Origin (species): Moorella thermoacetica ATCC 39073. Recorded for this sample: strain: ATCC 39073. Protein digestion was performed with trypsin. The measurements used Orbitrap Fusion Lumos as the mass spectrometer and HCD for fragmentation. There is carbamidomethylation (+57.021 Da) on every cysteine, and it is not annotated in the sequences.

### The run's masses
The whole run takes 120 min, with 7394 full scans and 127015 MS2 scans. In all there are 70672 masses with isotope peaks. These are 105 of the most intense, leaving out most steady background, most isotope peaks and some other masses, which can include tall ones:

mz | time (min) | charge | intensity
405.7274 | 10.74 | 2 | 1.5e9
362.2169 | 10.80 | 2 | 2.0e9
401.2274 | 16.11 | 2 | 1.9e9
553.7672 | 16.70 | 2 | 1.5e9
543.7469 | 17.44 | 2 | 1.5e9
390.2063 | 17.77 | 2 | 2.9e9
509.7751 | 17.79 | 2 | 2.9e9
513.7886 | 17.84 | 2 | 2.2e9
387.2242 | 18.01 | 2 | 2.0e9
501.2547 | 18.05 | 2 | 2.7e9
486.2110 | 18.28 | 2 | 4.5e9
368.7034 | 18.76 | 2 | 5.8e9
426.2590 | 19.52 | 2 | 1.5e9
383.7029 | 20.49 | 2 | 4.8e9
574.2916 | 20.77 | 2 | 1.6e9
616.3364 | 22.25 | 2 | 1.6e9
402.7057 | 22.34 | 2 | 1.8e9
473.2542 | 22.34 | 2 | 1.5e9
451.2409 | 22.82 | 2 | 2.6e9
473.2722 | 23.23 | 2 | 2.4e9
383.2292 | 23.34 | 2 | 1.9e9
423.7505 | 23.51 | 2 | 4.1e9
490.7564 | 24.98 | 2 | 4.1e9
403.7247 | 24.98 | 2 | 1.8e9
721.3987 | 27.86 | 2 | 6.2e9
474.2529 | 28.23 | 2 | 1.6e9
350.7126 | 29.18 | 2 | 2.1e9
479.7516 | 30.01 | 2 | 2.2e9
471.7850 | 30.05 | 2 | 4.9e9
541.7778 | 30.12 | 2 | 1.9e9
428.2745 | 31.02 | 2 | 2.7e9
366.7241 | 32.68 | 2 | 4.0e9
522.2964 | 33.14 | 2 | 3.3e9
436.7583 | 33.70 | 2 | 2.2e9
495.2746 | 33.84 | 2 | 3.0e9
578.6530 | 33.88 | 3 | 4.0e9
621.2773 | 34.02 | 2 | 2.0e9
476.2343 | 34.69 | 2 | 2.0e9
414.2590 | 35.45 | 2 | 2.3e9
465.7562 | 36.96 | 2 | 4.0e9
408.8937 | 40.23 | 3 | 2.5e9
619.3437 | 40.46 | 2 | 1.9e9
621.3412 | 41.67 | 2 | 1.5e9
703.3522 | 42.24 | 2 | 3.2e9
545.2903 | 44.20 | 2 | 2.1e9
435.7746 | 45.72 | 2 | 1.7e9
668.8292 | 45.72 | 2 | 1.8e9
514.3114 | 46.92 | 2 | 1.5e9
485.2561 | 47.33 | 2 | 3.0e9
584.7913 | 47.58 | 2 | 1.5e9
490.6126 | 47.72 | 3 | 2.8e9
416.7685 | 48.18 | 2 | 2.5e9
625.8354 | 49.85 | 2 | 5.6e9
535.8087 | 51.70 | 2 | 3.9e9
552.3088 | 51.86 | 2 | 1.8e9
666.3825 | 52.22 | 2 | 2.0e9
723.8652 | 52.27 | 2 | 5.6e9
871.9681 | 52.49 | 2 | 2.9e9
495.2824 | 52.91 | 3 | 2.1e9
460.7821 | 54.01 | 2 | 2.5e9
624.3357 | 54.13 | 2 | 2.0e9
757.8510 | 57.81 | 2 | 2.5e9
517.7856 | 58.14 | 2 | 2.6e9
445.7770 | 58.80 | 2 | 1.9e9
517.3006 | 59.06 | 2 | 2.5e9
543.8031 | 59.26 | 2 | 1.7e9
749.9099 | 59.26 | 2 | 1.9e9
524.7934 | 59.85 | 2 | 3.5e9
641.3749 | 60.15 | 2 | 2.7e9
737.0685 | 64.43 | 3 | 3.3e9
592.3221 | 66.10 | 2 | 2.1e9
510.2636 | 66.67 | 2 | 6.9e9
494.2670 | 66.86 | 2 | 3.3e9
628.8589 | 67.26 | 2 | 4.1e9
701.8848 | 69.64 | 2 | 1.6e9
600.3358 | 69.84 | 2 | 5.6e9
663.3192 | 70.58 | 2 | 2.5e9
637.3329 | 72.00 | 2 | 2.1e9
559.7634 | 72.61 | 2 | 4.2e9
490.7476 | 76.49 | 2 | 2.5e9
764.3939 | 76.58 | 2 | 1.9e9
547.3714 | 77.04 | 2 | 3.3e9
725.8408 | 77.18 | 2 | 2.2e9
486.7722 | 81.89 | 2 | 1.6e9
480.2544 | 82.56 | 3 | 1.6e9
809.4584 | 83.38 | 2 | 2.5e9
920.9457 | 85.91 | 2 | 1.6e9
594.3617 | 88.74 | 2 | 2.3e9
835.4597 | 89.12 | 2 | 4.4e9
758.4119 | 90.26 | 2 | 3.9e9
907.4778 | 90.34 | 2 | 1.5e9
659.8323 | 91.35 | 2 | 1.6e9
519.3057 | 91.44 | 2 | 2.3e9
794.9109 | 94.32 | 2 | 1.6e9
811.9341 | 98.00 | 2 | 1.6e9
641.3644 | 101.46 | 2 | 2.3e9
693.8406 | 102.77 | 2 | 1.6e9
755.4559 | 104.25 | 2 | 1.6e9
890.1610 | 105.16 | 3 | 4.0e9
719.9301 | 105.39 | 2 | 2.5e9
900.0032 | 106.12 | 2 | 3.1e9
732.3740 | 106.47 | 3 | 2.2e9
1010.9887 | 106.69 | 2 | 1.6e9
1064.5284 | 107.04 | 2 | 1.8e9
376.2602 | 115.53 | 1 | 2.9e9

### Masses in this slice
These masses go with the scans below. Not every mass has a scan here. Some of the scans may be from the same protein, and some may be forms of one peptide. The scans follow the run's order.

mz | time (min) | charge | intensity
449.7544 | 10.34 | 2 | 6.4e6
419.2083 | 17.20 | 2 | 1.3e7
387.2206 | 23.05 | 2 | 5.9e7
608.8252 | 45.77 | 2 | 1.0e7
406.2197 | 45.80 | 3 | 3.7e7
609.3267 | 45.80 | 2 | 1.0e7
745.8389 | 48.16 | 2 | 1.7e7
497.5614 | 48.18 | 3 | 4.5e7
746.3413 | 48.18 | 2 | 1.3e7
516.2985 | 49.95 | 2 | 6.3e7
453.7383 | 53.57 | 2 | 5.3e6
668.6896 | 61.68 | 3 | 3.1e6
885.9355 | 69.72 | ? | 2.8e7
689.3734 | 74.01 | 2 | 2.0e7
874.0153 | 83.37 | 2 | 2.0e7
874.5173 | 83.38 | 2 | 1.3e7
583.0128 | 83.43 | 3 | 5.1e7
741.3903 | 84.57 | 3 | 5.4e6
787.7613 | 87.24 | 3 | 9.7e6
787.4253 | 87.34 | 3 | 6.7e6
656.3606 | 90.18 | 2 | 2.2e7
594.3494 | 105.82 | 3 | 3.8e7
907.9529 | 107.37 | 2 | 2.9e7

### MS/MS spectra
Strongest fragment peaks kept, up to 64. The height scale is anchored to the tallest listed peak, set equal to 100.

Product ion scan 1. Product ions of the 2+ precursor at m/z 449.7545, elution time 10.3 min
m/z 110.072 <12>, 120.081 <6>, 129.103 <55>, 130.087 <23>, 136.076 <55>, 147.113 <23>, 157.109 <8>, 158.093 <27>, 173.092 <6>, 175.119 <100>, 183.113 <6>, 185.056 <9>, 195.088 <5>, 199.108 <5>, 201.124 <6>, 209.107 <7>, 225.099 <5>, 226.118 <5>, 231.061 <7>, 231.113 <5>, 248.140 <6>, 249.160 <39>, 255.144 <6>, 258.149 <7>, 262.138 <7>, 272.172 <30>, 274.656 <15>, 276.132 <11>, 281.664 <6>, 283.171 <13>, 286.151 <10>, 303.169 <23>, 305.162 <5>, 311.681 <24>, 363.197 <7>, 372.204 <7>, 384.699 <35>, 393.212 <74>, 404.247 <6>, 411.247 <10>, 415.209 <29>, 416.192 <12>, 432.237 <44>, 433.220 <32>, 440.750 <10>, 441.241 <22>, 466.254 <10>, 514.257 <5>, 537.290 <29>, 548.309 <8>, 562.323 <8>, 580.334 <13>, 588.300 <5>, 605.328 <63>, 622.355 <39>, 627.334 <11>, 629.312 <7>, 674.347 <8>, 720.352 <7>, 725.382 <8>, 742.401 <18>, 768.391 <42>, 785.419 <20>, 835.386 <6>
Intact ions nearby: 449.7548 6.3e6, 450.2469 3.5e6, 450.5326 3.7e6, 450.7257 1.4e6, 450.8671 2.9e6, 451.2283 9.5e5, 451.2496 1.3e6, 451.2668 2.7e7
Candidate peptides:
#1 IYGHRPR, 0.99
Explained peaks:
* 110.072 = H immonium
* 136.076 = Y immonium
* 157.109 = y1-H2O
* 158.093 = y1-NH3
* 175.119 = y1
* 195.088 = internal GH
* 249.160 = a2
* 255.144 = y2-NH3
* 272.172 = y2
* 274.656 = y4-NH3++
* 283.171 = y4++
* 303.169 = y5-NH3++
* 311.681 = y5++
* 384.699 = y6-NH3++
* 393.212 = y6++
* 411.247 = y3-NH3
* 440.750 = precursor-H2O++
* 441.241 = precursor-NH3++
* 548.309 = y4-NH3
* 605.328 = y5-NH3
* 622.355 = y5
* 627.334 = b5
* 768.391 = y6-NH3
* 785.419 = y6

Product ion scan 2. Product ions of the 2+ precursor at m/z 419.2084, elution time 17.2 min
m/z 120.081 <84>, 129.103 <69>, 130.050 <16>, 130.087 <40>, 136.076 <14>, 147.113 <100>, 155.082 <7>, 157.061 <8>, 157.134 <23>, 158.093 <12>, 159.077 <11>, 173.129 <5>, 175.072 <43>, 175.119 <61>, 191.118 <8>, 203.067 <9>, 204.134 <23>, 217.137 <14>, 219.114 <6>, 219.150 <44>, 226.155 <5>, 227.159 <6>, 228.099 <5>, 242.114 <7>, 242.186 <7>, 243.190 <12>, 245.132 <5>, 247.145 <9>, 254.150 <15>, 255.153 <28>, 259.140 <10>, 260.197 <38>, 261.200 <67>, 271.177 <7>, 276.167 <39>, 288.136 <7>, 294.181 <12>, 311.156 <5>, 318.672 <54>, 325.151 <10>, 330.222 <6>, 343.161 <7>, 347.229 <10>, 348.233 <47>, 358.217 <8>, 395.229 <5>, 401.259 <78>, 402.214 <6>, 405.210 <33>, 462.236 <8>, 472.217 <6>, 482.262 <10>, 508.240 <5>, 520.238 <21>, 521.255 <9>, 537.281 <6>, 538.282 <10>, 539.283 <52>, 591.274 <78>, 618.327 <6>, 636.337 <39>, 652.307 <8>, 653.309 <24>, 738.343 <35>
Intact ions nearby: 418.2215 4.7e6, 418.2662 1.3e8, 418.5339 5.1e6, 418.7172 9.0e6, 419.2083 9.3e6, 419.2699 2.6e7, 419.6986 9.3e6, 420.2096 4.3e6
Candidate peptides: no confident match

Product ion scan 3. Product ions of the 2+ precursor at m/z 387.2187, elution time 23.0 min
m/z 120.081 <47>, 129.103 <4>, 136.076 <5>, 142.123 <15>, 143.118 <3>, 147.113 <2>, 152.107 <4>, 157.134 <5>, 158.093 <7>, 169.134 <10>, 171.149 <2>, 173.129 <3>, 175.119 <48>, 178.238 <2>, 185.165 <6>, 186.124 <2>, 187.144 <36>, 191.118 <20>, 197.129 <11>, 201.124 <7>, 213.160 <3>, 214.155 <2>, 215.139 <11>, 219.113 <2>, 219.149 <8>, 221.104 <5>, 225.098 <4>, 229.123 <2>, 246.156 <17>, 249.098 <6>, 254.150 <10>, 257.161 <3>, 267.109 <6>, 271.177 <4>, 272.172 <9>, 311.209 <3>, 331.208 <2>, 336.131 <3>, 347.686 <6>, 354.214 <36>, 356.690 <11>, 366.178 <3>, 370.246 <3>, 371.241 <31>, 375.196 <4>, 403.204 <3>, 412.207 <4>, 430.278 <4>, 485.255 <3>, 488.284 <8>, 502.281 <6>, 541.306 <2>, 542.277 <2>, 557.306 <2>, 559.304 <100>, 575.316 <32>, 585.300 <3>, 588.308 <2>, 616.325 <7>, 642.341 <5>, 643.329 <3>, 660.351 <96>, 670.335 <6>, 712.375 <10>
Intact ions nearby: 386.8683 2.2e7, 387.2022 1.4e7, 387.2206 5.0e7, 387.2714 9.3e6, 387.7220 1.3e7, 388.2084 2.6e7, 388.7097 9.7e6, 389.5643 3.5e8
Candidate peptides:
#1 ITGMPVR, 0.90
Explained peaks:
* 158.093 = y1-NH3
* 175.119 = y1
* 187.144 = a2
* 197.129 = b2-H2O
* 215.139 = b2
* 254.150 = b3-H2O
* 257.161 = y2-NH3
* 354.214 = y3-NH3
* 371.241 = y3
* 403.204 = b4
* 485.255 = y4-NH3
* 502.281 = y4
* 542.277 = y5-NH3
* 559.304 = y5
* 642.341 = y6-H2O
* 643.329 = y6-NH3
* 660.351 = y6
Apparently also in the isolation window: AFVEHSLEAR/3 at m/z 386.87, with b2 219.113, y2 246.156, y3 375.196, y4 488.284, y5 575.316, y6 712.375

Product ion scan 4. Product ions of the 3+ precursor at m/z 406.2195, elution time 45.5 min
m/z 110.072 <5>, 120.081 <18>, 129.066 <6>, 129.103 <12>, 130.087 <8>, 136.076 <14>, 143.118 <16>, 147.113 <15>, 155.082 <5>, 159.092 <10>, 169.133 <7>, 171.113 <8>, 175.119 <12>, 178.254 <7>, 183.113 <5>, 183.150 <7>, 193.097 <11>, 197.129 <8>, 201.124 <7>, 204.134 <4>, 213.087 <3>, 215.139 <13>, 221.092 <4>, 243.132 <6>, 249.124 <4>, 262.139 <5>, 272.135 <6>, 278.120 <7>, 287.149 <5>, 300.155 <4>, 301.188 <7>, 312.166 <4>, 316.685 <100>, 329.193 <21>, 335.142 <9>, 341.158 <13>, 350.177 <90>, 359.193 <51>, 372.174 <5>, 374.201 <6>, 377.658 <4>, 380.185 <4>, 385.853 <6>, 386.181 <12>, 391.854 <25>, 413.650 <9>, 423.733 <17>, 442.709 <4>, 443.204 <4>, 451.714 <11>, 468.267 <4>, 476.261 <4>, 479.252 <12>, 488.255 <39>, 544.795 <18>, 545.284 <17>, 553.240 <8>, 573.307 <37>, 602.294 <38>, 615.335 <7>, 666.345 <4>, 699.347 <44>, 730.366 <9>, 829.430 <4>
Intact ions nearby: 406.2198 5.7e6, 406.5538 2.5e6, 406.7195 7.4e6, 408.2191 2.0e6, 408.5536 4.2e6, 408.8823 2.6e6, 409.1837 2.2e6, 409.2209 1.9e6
Candidate peptides:
#1 AGLEVDFRPGR, 0.99
Explained peaks:
* 120.081 = F immonium
* 129.066 = b2
* 175.119 = y1
* 300.155 = internal GLE
* 312.166 = y3-NH3
* 316.685 = y5++
* 329.193 = y3
* 374.201 = y6++
* 423.733 = y7++
* 468.267 = y4-NH3
* 479.252 = y8-H2O++
* 488.255 = y8++
* 544.795 = y9++
* 573.307 = y10++
* 615.335 = y5-NH3
* 730.366 = y6-NH3
* 829.430 = y7-NH3

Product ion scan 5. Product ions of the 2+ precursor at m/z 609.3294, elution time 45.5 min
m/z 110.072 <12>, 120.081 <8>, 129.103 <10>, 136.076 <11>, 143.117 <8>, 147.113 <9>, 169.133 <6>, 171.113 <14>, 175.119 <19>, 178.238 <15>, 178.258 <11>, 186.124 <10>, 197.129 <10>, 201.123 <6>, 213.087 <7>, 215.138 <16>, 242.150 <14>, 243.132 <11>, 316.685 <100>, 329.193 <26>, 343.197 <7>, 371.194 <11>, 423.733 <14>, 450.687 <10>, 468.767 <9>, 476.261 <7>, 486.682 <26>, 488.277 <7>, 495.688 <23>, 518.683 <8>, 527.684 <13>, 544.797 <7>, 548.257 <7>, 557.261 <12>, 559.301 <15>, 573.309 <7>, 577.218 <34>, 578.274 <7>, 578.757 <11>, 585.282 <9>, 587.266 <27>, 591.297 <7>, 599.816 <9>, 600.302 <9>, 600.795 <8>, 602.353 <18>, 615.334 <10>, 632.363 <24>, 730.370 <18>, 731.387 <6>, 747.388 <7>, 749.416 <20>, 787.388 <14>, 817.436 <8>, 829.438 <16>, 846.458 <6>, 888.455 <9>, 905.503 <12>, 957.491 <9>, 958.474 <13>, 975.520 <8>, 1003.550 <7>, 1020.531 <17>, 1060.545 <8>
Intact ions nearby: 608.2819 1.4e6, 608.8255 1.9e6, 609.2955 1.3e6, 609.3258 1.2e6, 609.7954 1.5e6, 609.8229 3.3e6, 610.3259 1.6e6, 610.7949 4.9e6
Candidate peptides:
#1 AGLEVDFRPGR with an M+1 precursor, 0.99
Explained peaks:
* 120.081 = F immonium
* 143.117 = internal GL-CO
* 171.113 = internal GL
* 175.119 = y1
* 215.138 = internal LE-CO
* 242.150 = b3
* 243.132 = internal LE
* 316.685 = y5++
* 329.193 = y3
* 343.197 = a4
* 371.194 = b4
* 423.733 = y7++
* 544.797 = y9++
* 573.309 = y10++
* 585.282 = b6
* 599.816 = precursor-H2O++
* 615.334 = y5-NH3
* 632.363 = y5
* 730.370 = y6-NH3
* 747.388 = y6
* 829.438 = y7-NH3
* 846.458 = y7
* 888.455 = b8
* 957.491 = y8-H2O
* 958.474 = y8-NH3

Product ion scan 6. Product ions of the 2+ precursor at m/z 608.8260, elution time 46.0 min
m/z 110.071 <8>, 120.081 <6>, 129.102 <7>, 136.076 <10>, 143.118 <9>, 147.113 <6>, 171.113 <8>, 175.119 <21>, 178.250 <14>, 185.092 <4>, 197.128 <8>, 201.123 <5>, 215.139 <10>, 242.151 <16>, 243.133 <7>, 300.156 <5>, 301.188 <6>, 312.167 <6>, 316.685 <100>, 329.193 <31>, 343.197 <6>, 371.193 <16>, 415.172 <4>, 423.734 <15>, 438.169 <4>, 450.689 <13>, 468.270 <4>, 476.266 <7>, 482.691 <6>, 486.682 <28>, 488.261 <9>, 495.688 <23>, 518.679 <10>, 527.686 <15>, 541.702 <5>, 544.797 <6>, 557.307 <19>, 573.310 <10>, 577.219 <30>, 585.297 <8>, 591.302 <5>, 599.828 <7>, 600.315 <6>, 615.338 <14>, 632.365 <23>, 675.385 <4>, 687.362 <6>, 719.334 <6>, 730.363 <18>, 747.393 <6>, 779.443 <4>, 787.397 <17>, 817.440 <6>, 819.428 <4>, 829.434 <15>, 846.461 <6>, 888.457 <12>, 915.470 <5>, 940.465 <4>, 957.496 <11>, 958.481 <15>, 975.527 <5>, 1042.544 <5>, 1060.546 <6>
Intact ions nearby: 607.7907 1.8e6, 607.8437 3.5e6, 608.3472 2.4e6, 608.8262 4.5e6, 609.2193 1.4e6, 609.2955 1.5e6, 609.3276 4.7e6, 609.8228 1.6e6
Same neutral mass as scan 4, at another charge and at about the same time. Recurring here: that scan's y1, y3, y5++, y7++, y8++, y9++ and y10++.
Candidate peptides:
#1 AGLEVDFRPGR, 0.99
Explained peaks:
* 120.081 = F immonium
* 143.118 = internal GL-CO
* 171.113 = internal GL
* 175.119 = y1
* 215.139 = internal LE-CO
* 242.151 = b3
* 243.133 = internal LE
* 300.156 = internal GLE
* 312.167 = y3-NH3
* 316.685 = y5++
* 329.193 = y3
* 343.197 = a4
* 371.193 = b4
* 423.734 = y7++
* 468.270 = y4-NH3
* 488.261 = y8++
* 544.797 = y9++
* 573.310 = y10++
* 585.297 = b6
* 599.828 = precursor-H2O++
* 600.315 = precursor-NH3++
* 615.338 = y5-NH3
* 632.365 = y5
* 730.363 = y6-NH3
* 747.393 = y6
* 829.434 = y7-NH3
* 846.461 = y7
* 888.457 = b8
* 957.496 = y8-H2O
* 958.481 = y8-NH3
* 1042.544 = b10

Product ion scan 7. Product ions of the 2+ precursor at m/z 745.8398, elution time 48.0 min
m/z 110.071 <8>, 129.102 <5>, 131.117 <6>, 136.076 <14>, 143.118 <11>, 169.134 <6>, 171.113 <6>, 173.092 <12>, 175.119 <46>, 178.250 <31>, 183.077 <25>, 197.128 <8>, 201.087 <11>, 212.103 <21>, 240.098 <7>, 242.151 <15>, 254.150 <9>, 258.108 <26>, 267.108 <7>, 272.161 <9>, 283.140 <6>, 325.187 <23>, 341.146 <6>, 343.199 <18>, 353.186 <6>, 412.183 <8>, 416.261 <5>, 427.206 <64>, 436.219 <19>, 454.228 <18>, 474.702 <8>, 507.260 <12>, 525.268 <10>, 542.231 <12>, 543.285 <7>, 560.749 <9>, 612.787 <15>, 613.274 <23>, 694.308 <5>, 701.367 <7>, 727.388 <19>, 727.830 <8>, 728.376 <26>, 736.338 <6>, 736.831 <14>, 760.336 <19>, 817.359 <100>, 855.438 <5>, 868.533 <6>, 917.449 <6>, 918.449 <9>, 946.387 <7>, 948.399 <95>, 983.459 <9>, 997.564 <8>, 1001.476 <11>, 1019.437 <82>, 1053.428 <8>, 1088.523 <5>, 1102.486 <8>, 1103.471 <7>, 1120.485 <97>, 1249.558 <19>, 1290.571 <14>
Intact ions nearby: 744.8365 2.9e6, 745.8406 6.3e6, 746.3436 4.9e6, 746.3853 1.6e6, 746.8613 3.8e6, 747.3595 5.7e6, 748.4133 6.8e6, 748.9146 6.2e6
Candidate peptides:
#1 EAGLTAMGFADHDR, 0.99
Explained peaks:
* 110.071 = H immonium
* 143.118 = internal GL-CO
* 171.113 = internal GL
* 173.092 = a2
* 175.119 = y1
* 183.077 = b2-H2O
* 201.087 = b2
* 240.098 = b3-H2O
* 242.151 = internal AGL
* 254.150 = internal GLT-H2O
* 258.108 = b3
* 272.161 = internal GLT
* 343.199 = internal AGLT
* 353.186 = b4-H2O
* 427.206 = y3
* 454.228 = b5-H2O
* 474.702 = y8++
* 525.268 = b6-H2O
* 542.231 = y4
* 560.749 = y10++
* 613.274 = y5
* 736.831 = precursor-H2O++
* 760.336 = y6
* 817.359 = y7
* 948.399 = y8
* 1019.437 = y9
* 1102.486 = y10-H2O
* 1103.471 = y10-NH3
* 1120.485 = y10

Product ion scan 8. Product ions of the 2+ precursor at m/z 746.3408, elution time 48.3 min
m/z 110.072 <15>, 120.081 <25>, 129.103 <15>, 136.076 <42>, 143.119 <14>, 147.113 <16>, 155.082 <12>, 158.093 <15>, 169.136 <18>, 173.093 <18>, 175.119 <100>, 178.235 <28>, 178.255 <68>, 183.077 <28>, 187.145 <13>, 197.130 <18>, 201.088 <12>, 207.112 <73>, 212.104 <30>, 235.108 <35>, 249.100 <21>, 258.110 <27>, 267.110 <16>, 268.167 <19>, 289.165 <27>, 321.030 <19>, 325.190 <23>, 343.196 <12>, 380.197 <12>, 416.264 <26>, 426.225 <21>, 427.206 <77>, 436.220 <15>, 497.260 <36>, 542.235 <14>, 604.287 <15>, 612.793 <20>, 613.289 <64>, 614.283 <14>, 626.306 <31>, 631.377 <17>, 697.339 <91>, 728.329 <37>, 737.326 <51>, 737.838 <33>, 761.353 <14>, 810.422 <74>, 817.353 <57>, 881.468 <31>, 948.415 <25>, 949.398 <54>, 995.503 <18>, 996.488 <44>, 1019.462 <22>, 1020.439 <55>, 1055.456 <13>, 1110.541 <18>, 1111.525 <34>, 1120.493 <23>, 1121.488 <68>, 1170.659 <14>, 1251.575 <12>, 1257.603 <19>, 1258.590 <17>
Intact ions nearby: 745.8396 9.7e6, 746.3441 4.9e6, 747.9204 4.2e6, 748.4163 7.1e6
Candidate peptides:
#1 EAGLTAMGFADHDR with an M+1 precursor, 0.99
Explained peaks:
* 110.072 = H immonium
* 120.081 = F immonium
* 158.093 = y1-NH3
* 173.093 = a2
* 175.119 = y1
* 183.077 = b2-H2O
* 201.088 = b2
* 258.110 = b3
* 427.206 = y3
* 542.235 = y4
* 737.326 = precursor-NH3++
* 817.353 = y7
* 948.415 = y8
* 1120.493 = y10
* 1121.488 = y10 isotope

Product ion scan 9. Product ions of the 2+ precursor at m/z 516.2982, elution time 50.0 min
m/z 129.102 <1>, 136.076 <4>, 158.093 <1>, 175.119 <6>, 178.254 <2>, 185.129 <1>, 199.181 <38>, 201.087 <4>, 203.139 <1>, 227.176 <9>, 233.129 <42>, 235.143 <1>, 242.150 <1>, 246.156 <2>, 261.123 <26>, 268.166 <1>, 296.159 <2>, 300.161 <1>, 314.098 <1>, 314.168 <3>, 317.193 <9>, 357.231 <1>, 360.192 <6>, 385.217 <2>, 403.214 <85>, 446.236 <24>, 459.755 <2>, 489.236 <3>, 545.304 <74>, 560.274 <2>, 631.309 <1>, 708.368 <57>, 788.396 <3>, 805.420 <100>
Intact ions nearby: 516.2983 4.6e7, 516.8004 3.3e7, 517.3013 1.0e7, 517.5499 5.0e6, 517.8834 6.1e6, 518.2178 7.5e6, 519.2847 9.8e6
Candidate peptides:
#1 LLPYVEAAR, 0.99
Explained peaks:
* 136.076 = Y immonium
* 158.093 = y1-NH3
* 175.119 = y1
* 199.181 = a2
* 201.087 = internal EA
* 227.176 = b2
* 233.129 = internal PY-CO
* 246.156 = y2
* 261.123 = internal PY
* 317.193 = y3
* 360.192 = internal PYV
* 403.214 = y7++
* 446.236 = y4
* 459.755 = y8++
* 489.236 = internal PYVE
* 545.304 = y5
* 560.274 = internal PYVEA
* 631.309 = internal PYVEAA
* 708.368 = y6
* 788.396 = y7-NH3
* 805.420 = y7

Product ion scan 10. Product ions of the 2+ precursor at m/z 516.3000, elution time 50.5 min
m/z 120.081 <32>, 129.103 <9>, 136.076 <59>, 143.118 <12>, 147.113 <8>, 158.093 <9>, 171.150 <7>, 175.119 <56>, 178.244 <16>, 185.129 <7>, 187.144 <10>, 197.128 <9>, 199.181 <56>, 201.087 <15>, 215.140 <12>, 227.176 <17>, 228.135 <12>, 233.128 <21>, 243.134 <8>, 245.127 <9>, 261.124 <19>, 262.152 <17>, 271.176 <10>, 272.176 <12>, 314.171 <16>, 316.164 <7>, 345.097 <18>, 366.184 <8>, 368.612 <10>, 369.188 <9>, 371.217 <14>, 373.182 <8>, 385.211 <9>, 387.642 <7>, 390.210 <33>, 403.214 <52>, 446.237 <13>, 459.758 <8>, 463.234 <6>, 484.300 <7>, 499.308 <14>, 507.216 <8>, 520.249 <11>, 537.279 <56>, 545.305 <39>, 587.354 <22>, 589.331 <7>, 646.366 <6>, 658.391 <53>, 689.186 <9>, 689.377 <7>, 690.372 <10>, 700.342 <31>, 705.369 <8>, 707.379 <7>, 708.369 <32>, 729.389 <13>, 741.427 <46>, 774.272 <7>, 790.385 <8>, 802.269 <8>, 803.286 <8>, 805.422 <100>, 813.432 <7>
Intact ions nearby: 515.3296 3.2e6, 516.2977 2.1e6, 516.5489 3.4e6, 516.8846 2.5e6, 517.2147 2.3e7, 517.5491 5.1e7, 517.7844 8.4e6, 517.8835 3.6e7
The same precursor as scan 9 and at about the same time. Recurring here: that scan's b2, y1, y4, y5, y6, y7, y7++ and y8++.
Candidate peptides:
#1 LLPYVEAAR, 0.99
Explained peaks:
* 136.076 = Y immonium
* 158.093 = y1-NH3
* 175.119 = y1
* 199.181 = a2
* 227.176 = b2
* 403.214 = y7++
* 446.237 = y4
* 459.758 = y8++
* 545.305 = y5
* 708.369 = y6
* 805.422 = y7

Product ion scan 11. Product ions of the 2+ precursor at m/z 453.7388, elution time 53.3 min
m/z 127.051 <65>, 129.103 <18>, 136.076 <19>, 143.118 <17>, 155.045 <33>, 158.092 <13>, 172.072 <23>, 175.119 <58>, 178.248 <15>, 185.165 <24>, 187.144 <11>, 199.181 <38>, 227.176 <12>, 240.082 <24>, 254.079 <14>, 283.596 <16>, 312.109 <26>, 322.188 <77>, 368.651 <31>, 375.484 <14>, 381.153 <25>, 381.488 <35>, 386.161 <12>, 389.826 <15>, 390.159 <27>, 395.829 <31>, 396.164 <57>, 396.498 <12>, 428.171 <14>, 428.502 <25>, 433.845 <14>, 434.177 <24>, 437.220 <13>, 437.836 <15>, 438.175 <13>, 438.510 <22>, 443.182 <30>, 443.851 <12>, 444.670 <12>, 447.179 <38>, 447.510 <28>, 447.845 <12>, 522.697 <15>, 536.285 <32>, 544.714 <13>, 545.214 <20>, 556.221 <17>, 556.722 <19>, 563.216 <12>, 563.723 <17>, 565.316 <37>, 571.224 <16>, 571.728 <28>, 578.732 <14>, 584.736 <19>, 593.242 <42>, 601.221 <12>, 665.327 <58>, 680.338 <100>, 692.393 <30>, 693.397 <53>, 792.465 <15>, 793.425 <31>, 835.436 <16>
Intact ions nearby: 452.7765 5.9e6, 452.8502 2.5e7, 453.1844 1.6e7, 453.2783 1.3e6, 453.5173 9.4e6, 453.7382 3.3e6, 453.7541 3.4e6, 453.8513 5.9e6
Compared with scan 6, the neutral mass is about 310.17 Da lighter. Shared peaks include that scan's y1. Moved by the same mass: scan 6's y5 to 322.188 (y2 here), y6 to 437.220 (y3 here), y7 to 536.285 (y4 here).
Candidate peptides:
#1 AGLEVDFR, 0.99
Explained peaks:
* 158.092 = y1-NH3
* 175.119 = y1
* 322.188 = y2
* 437.220 = y3
* 536.285 = y4
* 665.327 = y5
* 835.436 = y7

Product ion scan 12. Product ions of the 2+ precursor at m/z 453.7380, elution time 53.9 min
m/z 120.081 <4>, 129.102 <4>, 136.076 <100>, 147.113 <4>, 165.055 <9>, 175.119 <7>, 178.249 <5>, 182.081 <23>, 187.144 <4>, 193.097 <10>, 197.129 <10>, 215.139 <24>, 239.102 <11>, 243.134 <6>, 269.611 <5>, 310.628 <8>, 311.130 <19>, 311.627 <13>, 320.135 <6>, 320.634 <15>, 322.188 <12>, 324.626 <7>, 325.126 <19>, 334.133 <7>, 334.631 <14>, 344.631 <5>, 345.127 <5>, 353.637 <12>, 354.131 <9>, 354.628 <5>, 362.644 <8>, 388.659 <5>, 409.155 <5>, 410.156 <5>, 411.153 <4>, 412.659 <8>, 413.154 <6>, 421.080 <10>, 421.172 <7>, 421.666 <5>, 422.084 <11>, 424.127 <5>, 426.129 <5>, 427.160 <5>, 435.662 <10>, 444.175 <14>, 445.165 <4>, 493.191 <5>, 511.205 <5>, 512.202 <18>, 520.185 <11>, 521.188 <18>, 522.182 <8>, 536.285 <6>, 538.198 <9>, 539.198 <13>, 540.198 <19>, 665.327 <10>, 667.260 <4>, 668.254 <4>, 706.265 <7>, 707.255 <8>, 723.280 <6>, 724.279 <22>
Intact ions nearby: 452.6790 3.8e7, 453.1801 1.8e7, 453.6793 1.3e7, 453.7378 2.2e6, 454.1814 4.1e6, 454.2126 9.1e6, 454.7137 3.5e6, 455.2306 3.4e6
Same precursor as scan 11. Recurring here: scan 11's y1, y2, y4 and y5.
Candidate peptides:
#1 AGLEVDFR, 0.65
Explained peaks:
* 120.081 = F immonium
* 175.119 = y1
* 322.188 = y2
* 536.285 = y4
* 665.327 = y5

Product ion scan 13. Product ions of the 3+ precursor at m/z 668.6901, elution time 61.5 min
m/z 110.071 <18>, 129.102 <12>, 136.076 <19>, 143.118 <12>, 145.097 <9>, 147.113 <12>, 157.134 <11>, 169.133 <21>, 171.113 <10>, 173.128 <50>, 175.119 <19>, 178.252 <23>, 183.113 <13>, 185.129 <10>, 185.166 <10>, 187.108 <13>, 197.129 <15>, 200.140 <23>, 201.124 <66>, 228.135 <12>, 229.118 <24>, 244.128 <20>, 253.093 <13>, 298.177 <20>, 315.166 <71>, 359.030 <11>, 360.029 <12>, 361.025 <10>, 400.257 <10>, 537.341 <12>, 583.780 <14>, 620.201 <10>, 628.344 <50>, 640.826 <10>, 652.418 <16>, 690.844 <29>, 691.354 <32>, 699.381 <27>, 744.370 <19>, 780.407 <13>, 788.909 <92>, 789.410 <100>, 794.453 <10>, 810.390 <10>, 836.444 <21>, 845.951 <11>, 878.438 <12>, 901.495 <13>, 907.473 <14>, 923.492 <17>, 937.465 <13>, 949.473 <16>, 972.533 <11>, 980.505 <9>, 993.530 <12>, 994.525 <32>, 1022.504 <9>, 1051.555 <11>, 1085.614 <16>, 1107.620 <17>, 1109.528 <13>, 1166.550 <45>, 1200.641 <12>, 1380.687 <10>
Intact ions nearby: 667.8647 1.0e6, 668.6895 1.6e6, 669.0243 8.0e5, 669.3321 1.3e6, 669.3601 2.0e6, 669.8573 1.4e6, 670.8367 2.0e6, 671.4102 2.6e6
Candidate peptides:
#1 SLNIPVTIGSDAHAPGEVAR, 0.99
Explained peaks:
* 110.071 = H immonium
* 143.118 = internal IG-CO
* 169.133 = internal PV-CO
* 171.113 = internal IG
* 173.128 = a2
* 175.119 = y1
* 183.113 = b2-H2O
* 197.129 = internal PV
* 200.140 = internal LN-CO
* 201.124 = b2
* 228.135 = internal LN
* 229.118 = internal EV
* 298.177 = internal PVT
* 315.166 = b3
* 583.780 = y12++
* 628.344 = y6
* 690.844 = y14++
* 699.381 = y7
* 788.909 = y16++
* 789.410 = y16++ isotope
* 836.444 = y8
* 907.473 = y9
* 1022.504 = y10
* 1109.528 = y11
* 1166.550 = y12
* 1380.687 = y14

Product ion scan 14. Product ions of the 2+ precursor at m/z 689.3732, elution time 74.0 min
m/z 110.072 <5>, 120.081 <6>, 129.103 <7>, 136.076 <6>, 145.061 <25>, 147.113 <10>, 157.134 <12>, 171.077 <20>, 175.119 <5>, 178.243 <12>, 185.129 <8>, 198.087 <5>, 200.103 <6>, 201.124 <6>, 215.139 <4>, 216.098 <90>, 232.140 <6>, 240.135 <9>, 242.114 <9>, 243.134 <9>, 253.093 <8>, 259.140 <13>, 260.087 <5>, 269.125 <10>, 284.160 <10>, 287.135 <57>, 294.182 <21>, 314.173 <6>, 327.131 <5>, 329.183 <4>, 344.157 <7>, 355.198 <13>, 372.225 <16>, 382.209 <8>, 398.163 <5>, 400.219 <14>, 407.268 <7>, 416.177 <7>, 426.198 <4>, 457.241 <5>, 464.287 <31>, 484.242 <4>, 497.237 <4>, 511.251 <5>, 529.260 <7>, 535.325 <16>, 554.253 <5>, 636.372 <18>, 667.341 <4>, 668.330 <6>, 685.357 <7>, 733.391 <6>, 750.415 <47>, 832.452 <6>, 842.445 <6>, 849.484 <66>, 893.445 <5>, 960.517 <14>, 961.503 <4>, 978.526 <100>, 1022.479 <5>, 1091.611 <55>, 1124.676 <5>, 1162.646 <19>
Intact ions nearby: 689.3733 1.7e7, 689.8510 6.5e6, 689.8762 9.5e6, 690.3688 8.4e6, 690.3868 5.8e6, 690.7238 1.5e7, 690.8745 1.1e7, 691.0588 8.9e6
Candidate peptides:
#1 SGAALEVNTAGLFK, 0.99
Explained peaks:
* 120.081 = F immonium
* 129.103 = y1-H2O
* 145.061 = b2
* 147.113 = y1
* 157.134 = internal AL-CO
* 185.129 = internal AL
* 198.087 = b3-H2O
* 200.103 = internal GAA
* 215.139 = internal LE-CO
* 216.098 = b3
* 243.134 = internal LE
* 259.140 = a4
* 269.125 = b4-H2O
* 287.135 = b4
* 294.182 = y2
* 314.173 = internal ALE
* 344.157 = internal NTAG
* 372.225 = a5
* 382.209 = b5-H2O
* 400.219 = b5
* 407.268 = y3
* 464.287 = y4
* 511.251 = b6-H2O
* 529.260 = b6
* 535.325 = y5
* 636.372 = y6
* 733.391 = y7-NH3
* 750.415 = y7
* 832.452 = y8-NH3
* 849.484 = y8
* 960.517 = y9-H2O
* 961.503 = y9-NH3
* 978.526 = y9
* 1091.611 = y10
* 1162.646 = y11

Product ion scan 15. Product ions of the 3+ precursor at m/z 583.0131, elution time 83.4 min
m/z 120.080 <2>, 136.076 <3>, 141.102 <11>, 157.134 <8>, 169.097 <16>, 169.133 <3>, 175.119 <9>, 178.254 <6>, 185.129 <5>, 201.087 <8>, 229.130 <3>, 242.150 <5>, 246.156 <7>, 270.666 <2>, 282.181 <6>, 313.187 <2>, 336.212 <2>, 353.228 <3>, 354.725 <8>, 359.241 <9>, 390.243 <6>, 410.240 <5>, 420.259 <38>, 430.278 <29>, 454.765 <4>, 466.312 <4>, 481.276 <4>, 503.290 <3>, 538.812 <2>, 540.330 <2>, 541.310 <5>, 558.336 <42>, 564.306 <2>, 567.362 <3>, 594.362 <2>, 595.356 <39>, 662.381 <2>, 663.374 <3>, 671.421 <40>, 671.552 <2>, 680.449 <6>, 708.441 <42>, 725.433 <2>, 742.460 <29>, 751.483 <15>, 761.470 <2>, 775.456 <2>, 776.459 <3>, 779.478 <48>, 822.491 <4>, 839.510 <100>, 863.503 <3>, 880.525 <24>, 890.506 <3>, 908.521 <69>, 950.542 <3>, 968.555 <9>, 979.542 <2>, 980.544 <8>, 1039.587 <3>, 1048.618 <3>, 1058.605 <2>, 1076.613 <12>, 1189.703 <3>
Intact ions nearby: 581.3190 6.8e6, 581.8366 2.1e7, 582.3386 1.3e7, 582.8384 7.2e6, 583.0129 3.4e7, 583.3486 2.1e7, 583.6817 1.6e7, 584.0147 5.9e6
Candidate peptides:
#1 RPVLELAEPALQAIAR, 0.99
Explained peaks:
* 141.102 = internal PA-CO
* 157.134 = internal LA-CO
* 169.097 = internal PA
* 175.119 = y1
* 185.129 = internal LA
* 201.087 = internal AE
* 229.130 = y2-NH3
* 242.150 = internal LQ
* 246.156 = y2
* 282.181 = internal PAL
* 313.187 = internal ALQ
* 336.212 = y6++
* 353.228 = b3
* 354.725 = b6++
* 359.241 = y3
* 390.243 = b7++
* 410.240 = internal PALQ
* 420.259 = y8++
* 430.278 = y4
* 454.765 = b8++
* 466.312 = b4
* 481.276 = internal PALQA
* 503.290 = b9++
* 538.812 = b10++
* 541.310 = y5-NH3
* 558.336 = y5
* 567.362 = a5
* 594.362 = internal PALQAI
* 595.356 = b5
* 671.421 = y6
* 680.449 = a6
* 708.441 = b6
* 725.433 = y7-NH3
* 742.460 = y7
* 751.483 = a7
* 761.470 = b7-H2O
* 779.478 = b7
* 822.491 = y8-NH3
* 839.510 = y8
* 880.525 = a8
* 890.506 = b8-H2O
* 908.521 = b8
* 950.542 = y9-H2O
* 968.555 = y9
* 1039.587 = y10
* 1048.618 = a10
* 1058.605 = b10-H2O
* 1076.613 = b10
* 1189.703 = b11

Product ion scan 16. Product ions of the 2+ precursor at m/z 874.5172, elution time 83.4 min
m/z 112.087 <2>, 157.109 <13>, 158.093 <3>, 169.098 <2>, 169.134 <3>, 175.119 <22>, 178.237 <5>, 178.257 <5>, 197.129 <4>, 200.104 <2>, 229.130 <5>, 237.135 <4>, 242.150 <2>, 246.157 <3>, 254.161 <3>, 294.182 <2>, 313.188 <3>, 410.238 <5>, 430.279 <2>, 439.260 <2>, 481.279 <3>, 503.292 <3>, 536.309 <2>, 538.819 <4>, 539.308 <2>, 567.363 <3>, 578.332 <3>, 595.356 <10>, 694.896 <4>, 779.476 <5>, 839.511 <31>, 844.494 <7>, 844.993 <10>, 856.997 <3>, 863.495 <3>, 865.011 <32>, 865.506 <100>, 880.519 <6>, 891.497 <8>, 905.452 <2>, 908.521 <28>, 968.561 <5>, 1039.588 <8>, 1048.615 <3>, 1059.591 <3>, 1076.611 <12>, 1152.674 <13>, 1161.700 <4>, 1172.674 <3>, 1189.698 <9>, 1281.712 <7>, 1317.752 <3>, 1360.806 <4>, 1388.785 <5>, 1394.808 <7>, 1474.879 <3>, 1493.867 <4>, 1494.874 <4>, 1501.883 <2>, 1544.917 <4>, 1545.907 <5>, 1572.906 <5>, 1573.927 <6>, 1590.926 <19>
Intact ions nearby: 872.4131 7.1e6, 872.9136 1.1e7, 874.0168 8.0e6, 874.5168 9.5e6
Candidate peptides:
#1 RPVLELAEPALQAIAR with an M+1 precursor, 0.99
Explained peaks:
* 112.087 = R-NH3 immonium
* 157.109 = y1-H2O
* 158.093 = y1-NH3
* 169.098 = internal PA
* 169.134 = internal PV-CO
* 175.119 = y1
* 197.129 = internal PV
* 200.104 = internal QA
* 229.130 = y2-NH3
* 237.135 = b2-NH3
* 242.150 = internal LQ
* 246.157 = y2
* 254.161 = b2
* 313.188 = internal ALQ
* 410.238 = internal PALQ
* 430.279 = y4
* 481.279 = internal PALQA
* 503.292 = b9++
* 567.363 = a5
* 578.332 = b5-NH3
* 595.356 = b5
* 694.896 = b13++
* 779.476 = b7
* 839.511 = y8
* 865.011 = precursor-H2O++
* 865.506 = precursor-NH3++
* 891.497 = b8-NH3
* 908.521 = b8
* 968.561 = y9
* 1039.588 = y10
* 1048.615 = a10
* 1059.591 = b10-NH3
* 1076.611 = b10
* 1152.674 = y11
* 1161.700 = a11
* 1172.674 = b11-NH3
* 1189.698 = b11
* 1281.712 = y12
* 1317.752 = b12
* 1388.785 = b13
* 1394.808 = y13
* 1493.867 = y14
* 1494.874 = y14 isotope
* 1501.883 = b14
* 1544.917 = a15
* 1545.907 = a15 isotope
* 1572.906 = b15
* 1590.926 = y15

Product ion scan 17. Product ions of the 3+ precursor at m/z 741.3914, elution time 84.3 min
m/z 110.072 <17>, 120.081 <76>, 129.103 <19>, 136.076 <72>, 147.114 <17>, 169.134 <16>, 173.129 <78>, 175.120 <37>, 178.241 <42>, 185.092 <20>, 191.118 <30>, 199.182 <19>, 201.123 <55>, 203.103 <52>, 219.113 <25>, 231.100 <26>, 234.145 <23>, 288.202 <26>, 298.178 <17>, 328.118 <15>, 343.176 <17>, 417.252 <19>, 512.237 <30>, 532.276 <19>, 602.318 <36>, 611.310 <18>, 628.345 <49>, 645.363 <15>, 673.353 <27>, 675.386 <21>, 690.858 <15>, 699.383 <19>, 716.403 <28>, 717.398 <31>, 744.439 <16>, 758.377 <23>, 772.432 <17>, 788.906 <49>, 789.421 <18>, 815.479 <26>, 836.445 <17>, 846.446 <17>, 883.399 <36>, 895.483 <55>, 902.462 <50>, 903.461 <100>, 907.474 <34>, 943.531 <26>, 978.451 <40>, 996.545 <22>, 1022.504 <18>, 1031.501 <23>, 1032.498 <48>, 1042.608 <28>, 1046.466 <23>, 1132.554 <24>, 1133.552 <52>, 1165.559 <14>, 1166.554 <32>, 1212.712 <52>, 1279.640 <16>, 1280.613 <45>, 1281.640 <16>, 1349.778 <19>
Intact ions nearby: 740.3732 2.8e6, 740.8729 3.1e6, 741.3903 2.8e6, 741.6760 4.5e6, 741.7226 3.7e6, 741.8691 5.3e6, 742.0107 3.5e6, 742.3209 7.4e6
Compared with scan 13, the neutral mass is about 218.10 Da heavier. The peaks in common include that scan's y6, y7, y8, y9, y10, y12, y14++ and y16++.
Candidate peptides:
#1 AFSLNIPVTIGSDAHAPGEVAR, 0.99
Explained peaks:
* 110.072 = H immonium
* 120.081 = F immonium
* 175.120 = y1
* 191.118 = a2
* 219.113 = b2
* 298.178 = internal PVT
* 611.310 = y6-NH3
* 628.345 = y6
* 690.858 = y14++
* 699.383 = y7
* 788.906 = y16++
* 836.445 = y8
* 846.446 = b17++
* 902.462 = y18++
* 907.474 = y9
* 943.531 = b9
* 1022.504 = y10
* 1166.554 = y12
* 1279.640 = y13
Apparently also in the isolation window: TETTPDDIHGIVQAQGVLTAR/3 at m/z 741.39, with b2 231.100, y7 744.439, y8 815.479, y10 1042.608, y12 1212.712, y13 1349.778

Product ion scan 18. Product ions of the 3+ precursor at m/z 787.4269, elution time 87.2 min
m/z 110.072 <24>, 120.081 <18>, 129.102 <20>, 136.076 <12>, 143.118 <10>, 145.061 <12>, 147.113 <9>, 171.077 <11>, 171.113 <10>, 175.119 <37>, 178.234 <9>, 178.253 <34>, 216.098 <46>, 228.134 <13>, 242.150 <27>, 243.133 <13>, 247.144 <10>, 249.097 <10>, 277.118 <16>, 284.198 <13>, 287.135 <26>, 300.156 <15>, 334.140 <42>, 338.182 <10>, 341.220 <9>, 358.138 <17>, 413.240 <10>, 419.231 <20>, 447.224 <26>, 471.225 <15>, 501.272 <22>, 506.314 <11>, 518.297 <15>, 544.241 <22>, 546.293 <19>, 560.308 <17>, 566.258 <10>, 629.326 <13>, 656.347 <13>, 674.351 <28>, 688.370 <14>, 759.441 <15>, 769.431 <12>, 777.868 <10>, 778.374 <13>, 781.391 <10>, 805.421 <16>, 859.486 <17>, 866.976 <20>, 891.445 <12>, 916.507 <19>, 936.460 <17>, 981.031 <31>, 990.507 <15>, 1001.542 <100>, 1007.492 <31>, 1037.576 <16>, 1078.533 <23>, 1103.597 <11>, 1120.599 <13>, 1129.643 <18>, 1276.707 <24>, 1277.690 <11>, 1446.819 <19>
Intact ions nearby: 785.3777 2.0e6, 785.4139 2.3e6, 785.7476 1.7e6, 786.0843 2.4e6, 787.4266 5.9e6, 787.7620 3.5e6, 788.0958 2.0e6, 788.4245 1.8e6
Relative to scan 14, this peptide measures about 982.53 Da heavier. The peaks in common include that scan's b2, b3 and b4. Moved by the same mass: scan 14's y1 to 1129.643 (y10 here), y2 to 1276.707 (y11 here), y4 to 1446.819 (y13 here).
Candidate peptides:
#1 SGAALEVNTAGLFKPVGEIYPAR, 0.99
Explained peaks:
* 120.081 = F immonium
* 136.076 = Y immonium
* 145.061 = b2
* 175.119 = y1
* 216.098 = b3
* 242.150 = internal AGL
* 287.135 = b4
* 300.156 = internal GEI
* 413.240 = internal ALEV
* 501.272 = y9++
* 769.431 = b16-H2O++
* 805.421 = y7
* 866.976 = y16++
* 916.507 = y17++
* 981.031 = y18++
* 1001.542 = y9
* 1037.576 = y19++
* 1129.643 = y10
* 1276.707 = y11
* 1446.819 = y13

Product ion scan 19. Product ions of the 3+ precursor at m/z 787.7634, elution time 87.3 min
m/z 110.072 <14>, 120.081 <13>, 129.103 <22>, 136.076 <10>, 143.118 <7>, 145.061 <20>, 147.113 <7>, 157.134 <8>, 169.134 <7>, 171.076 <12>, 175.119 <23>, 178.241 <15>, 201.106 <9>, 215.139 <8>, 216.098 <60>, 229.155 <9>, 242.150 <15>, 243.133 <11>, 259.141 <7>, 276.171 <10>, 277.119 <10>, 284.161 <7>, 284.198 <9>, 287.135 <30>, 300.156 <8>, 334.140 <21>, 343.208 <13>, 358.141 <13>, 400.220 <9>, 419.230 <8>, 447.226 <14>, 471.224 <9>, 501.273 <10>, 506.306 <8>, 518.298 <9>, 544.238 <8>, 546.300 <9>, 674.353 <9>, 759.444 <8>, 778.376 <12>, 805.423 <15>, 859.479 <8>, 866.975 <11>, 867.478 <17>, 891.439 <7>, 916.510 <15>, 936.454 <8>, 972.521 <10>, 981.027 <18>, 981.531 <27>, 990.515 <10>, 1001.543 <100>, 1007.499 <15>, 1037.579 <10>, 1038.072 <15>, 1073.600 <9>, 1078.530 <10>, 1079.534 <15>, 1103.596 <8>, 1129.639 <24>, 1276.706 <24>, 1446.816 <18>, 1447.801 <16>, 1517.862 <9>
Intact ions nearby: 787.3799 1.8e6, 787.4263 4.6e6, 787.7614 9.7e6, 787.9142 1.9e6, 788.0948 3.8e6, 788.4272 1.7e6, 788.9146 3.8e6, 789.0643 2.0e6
Candidate peptides:
#1 SGAALEVNTAGLFKPVGEIYPAR with an M+1 precursor, 0.99
Explained peaks:
* 120.081 = F immonium
* 136.076 = Y immonium
* 145.061 = b2
* 175.119 = y1
* 215.139 = internal LE-CO
* 216.098 = b3
* 242.150 = internal AGL
* 243.133 = internal LE
* 259.141 = a4
* 276.171 = internal FK
* 287.135 = b4
* 300.156 = internal GEI
* 343.208 = y3
* 400.220 = b5
* 501.273 = y9++
* 805.423 = y7
* 866.975 = y16++
* 867.478 = y16++ isotope
* 916.510 = y17++
* 972.521 = y18-NH3++
* 981.027 = y18++
* 981.531 = y18++ isotope
* 1001.543 = y9
* 1037.579 = y19++
* 1038.072 = y19++ isotope
* 1129.639 = y10
* 1276.706 = y11
* 1446.816 = y13
* 1517.862 = y14

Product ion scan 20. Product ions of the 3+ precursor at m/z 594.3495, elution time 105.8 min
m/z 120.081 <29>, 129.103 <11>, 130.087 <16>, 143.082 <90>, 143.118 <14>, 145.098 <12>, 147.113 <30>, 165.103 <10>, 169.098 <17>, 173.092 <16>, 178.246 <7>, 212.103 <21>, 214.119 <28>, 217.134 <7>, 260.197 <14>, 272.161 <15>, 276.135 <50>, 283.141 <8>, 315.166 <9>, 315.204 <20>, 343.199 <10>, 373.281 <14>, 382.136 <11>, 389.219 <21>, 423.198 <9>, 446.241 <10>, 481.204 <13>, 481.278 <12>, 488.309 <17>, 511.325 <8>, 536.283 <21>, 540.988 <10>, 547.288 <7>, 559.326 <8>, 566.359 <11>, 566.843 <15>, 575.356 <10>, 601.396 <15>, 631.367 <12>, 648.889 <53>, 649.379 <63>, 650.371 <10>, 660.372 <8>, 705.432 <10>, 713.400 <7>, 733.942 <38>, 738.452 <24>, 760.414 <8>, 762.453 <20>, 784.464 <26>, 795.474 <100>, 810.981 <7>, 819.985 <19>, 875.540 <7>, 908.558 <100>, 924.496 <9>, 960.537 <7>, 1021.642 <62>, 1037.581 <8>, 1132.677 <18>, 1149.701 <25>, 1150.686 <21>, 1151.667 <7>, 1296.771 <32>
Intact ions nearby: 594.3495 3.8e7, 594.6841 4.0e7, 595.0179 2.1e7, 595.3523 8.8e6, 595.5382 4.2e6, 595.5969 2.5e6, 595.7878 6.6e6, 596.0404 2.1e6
Candidate peptides:
#1 AAATGIFQIIGHLDLIK, 0.65
#2 AAATGLFQIIGHLDLIK, 0.35
Explained peaks for the first candidate:
* 120.081 = F immonium
* 129.103 = y1-H2O
* 130.087 = y1-NH3
* 143.082 = b2
* 145.098 = internal AT-CO
* 147.113 = y1
* 173.092 = internal AT
* 214.119 = b3
* 260.197 = y2
* 272.161 = internal TGI
* 276.135 = internal FQ
* 315.166 = b4
* 343.199 = internal ATGI
* 373.281 = y3
* 389.219 = internal IFQ
* 423.198 = internal GHLD
* 446.241 = internal GIFQ
* 488.309 = y4
* 511.325 = y9++
* 566.843 = y10-NH3++
* 575.356 = y10++
* 601.396 = y5
* 648.889 = y11++
* 705.432 = y12++
* 733.942 = y13++
* 738.452 = y6
* 784.464 = y14++
* 795.474 = y7
* 810.981 = y15-H2O++
* 819.985 = y15++
* 908.558 = y8
* 1021.642 = y9
* 1132.677 = y10-NH3
* 1149.701 = y10
* 1296.771 = y11

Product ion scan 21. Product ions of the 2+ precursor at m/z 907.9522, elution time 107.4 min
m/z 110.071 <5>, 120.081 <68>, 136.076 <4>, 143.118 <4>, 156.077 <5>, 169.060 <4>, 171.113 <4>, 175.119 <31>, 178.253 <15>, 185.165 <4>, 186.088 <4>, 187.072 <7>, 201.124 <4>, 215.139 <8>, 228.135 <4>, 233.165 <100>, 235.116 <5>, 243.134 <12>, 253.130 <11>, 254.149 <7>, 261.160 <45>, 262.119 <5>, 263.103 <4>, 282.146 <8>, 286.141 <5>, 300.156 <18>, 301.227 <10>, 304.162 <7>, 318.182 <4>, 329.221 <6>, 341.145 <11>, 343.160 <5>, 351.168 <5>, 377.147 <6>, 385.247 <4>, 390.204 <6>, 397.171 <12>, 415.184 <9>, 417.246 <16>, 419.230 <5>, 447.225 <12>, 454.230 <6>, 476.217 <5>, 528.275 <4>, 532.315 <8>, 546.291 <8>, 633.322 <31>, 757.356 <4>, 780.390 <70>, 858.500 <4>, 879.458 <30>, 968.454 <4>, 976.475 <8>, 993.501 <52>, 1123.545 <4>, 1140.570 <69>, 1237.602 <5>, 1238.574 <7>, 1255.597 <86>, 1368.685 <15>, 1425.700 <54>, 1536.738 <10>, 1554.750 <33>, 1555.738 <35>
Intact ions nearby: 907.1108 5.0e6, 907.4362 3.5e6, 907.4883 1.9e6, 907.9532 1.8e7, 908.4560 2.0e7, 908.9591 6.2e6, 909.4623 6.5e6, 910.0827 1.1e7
Candidate peptides:
#1 FLEGLDFNVFSELER, 0.99
Explained peaks:
* 120.081 = F immonium
* 143.118 = internal GL-CO
* 169.060 = internal EG-H2O
* 171.113 = internal GL
* 175.119 = y1
* 187.072 = internal EG
* 215.139 = internal LE-CO
* 233.165 = a2
* 243.134 = internal LE
* 261.160 = b2
* 262.119 = internal FN
* 263.103 = internal DF
* 282.146 = internal LEG-H2O
* 286.141 = internal GLD
* 300.156 = internal LEG
* 304.162 = y2
* 377.147 = internal DFN
* 390.204 = b3
* 415.184 = internal EGLD
* 417.246 = y3
* 419.230 = a4
* 447.225 = b4
* 476.217 = internal DFNV
* 528.275 = y4-H2O
* 546.291 = y4
* 633.322 = y5
* 780.390 = y6
* 879.458 = y7
* 976.475 = y8-NH3
* 993.501 = y8
* 1123.545 = y9-NH3
* 1140.570 = y9
* 1238.574 = y10-NH3
* 1255.597 = y10
* 1368.685 = y11
* 1425.700 = y12
* 1536.738 = y13-H2O
* 1554.750 = y13

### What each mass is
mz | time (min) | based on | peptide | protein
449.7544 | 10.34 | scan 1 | IYGHRPR | Histidinol-phosphatase (Q2RKA5)
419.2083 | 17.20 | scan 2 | unlabelled | -
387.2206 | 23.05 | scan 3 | ITGMPVR | Histidinol-phosphatase (Q2RKA5)
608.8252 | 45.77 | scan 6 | AGLEVDFRPGR | Histidinol-phosphatase (Q2RKA5)
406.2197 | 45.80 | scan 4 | AGLEVDFRPGR | Histidinol-phosphatase (Q2RKA5)
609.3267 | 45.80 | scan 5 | AGLEVDFRPGR with an M+1 precursor | Histidinol-phosphatase (Q2RKA5)
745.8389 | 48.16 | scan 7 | EAGLTAMGFADHDR | Histidinol-phosphatase (Q2RKA5)
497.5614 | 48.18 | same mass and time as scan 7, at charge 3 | EAGLTAMGFADHDR | Histidinol-phosphatase (Q2RKA5)
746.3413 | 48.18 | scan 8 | EAGLTAMGFADHDR with an M+1 precursor | Histidinol-phosphatase (Q2RKA5)
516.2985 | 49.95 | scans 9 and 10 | LLPYVEAAR | Histidinol-phosphatase (Q2RKA5)
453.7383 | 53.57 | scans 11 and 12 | AGLEVDFR | Histidinol-phosphatase (Q2RKA5)
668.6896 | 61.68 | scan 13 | SLNIPVTIGSDAHAPGEVAR | Histidinol-phosphatase (Q2RKA5)
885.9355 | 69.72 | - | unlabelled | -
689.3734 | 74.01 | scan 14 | SGAALEVNTAGLFK | Histidinol-phosphatase (Q2RKA5)
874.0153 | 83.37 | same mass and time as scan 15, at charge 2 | RPVLELAEPALQAIAR | Histidinol-phosphatase (Q2RKA5)
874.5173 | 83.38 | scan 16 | RPVLELAEPALQAIAR with an M+1 precursor | Histidinol-phosphatase (Q2RKA5)
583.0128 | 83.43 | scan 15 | RPVLELAEPALQAIAR | Histidinol-phosphatase (Q2RKA5)
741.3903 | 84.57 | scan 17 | AFSLNIPVTIGSDAHAPGEVAR | Histidinol-phosphatase (Q2RKA5)
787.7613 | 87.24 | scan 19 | SGAALEVNTAGLFKPVGEIYPAR with an M+1 precursor | Histidinol-phosphatase (Q2RKA5)
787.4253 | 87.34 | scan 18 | SGAALEVNTAGLFKPVGEIYPAR | Histidinol-phosphatase (Q2RKA5)
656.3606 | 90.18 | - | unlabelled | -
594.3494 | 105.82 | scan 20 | AAATGIFQIIGHLDLIK (I or L uncertain) | Histidinol-phosphatase (Q2RKA5)
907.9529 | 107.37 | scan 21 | FLEGLDFNVFSELER | Histidinol-phosphatase (Q2RKA5)

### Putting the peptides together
- Scans 1, 3, 4, 5, 6, 7, 8, 9, 10, 11, 13, 14, 15, 16, 17, 18, 19, 20 and 21: 13 peptides of Histidinol-phosphatase (Moth_0817, Q2RKA5). These scans cover residues 22-77, 131-193 and 199-220 of its 251 residues. Scan 12 may belong here too.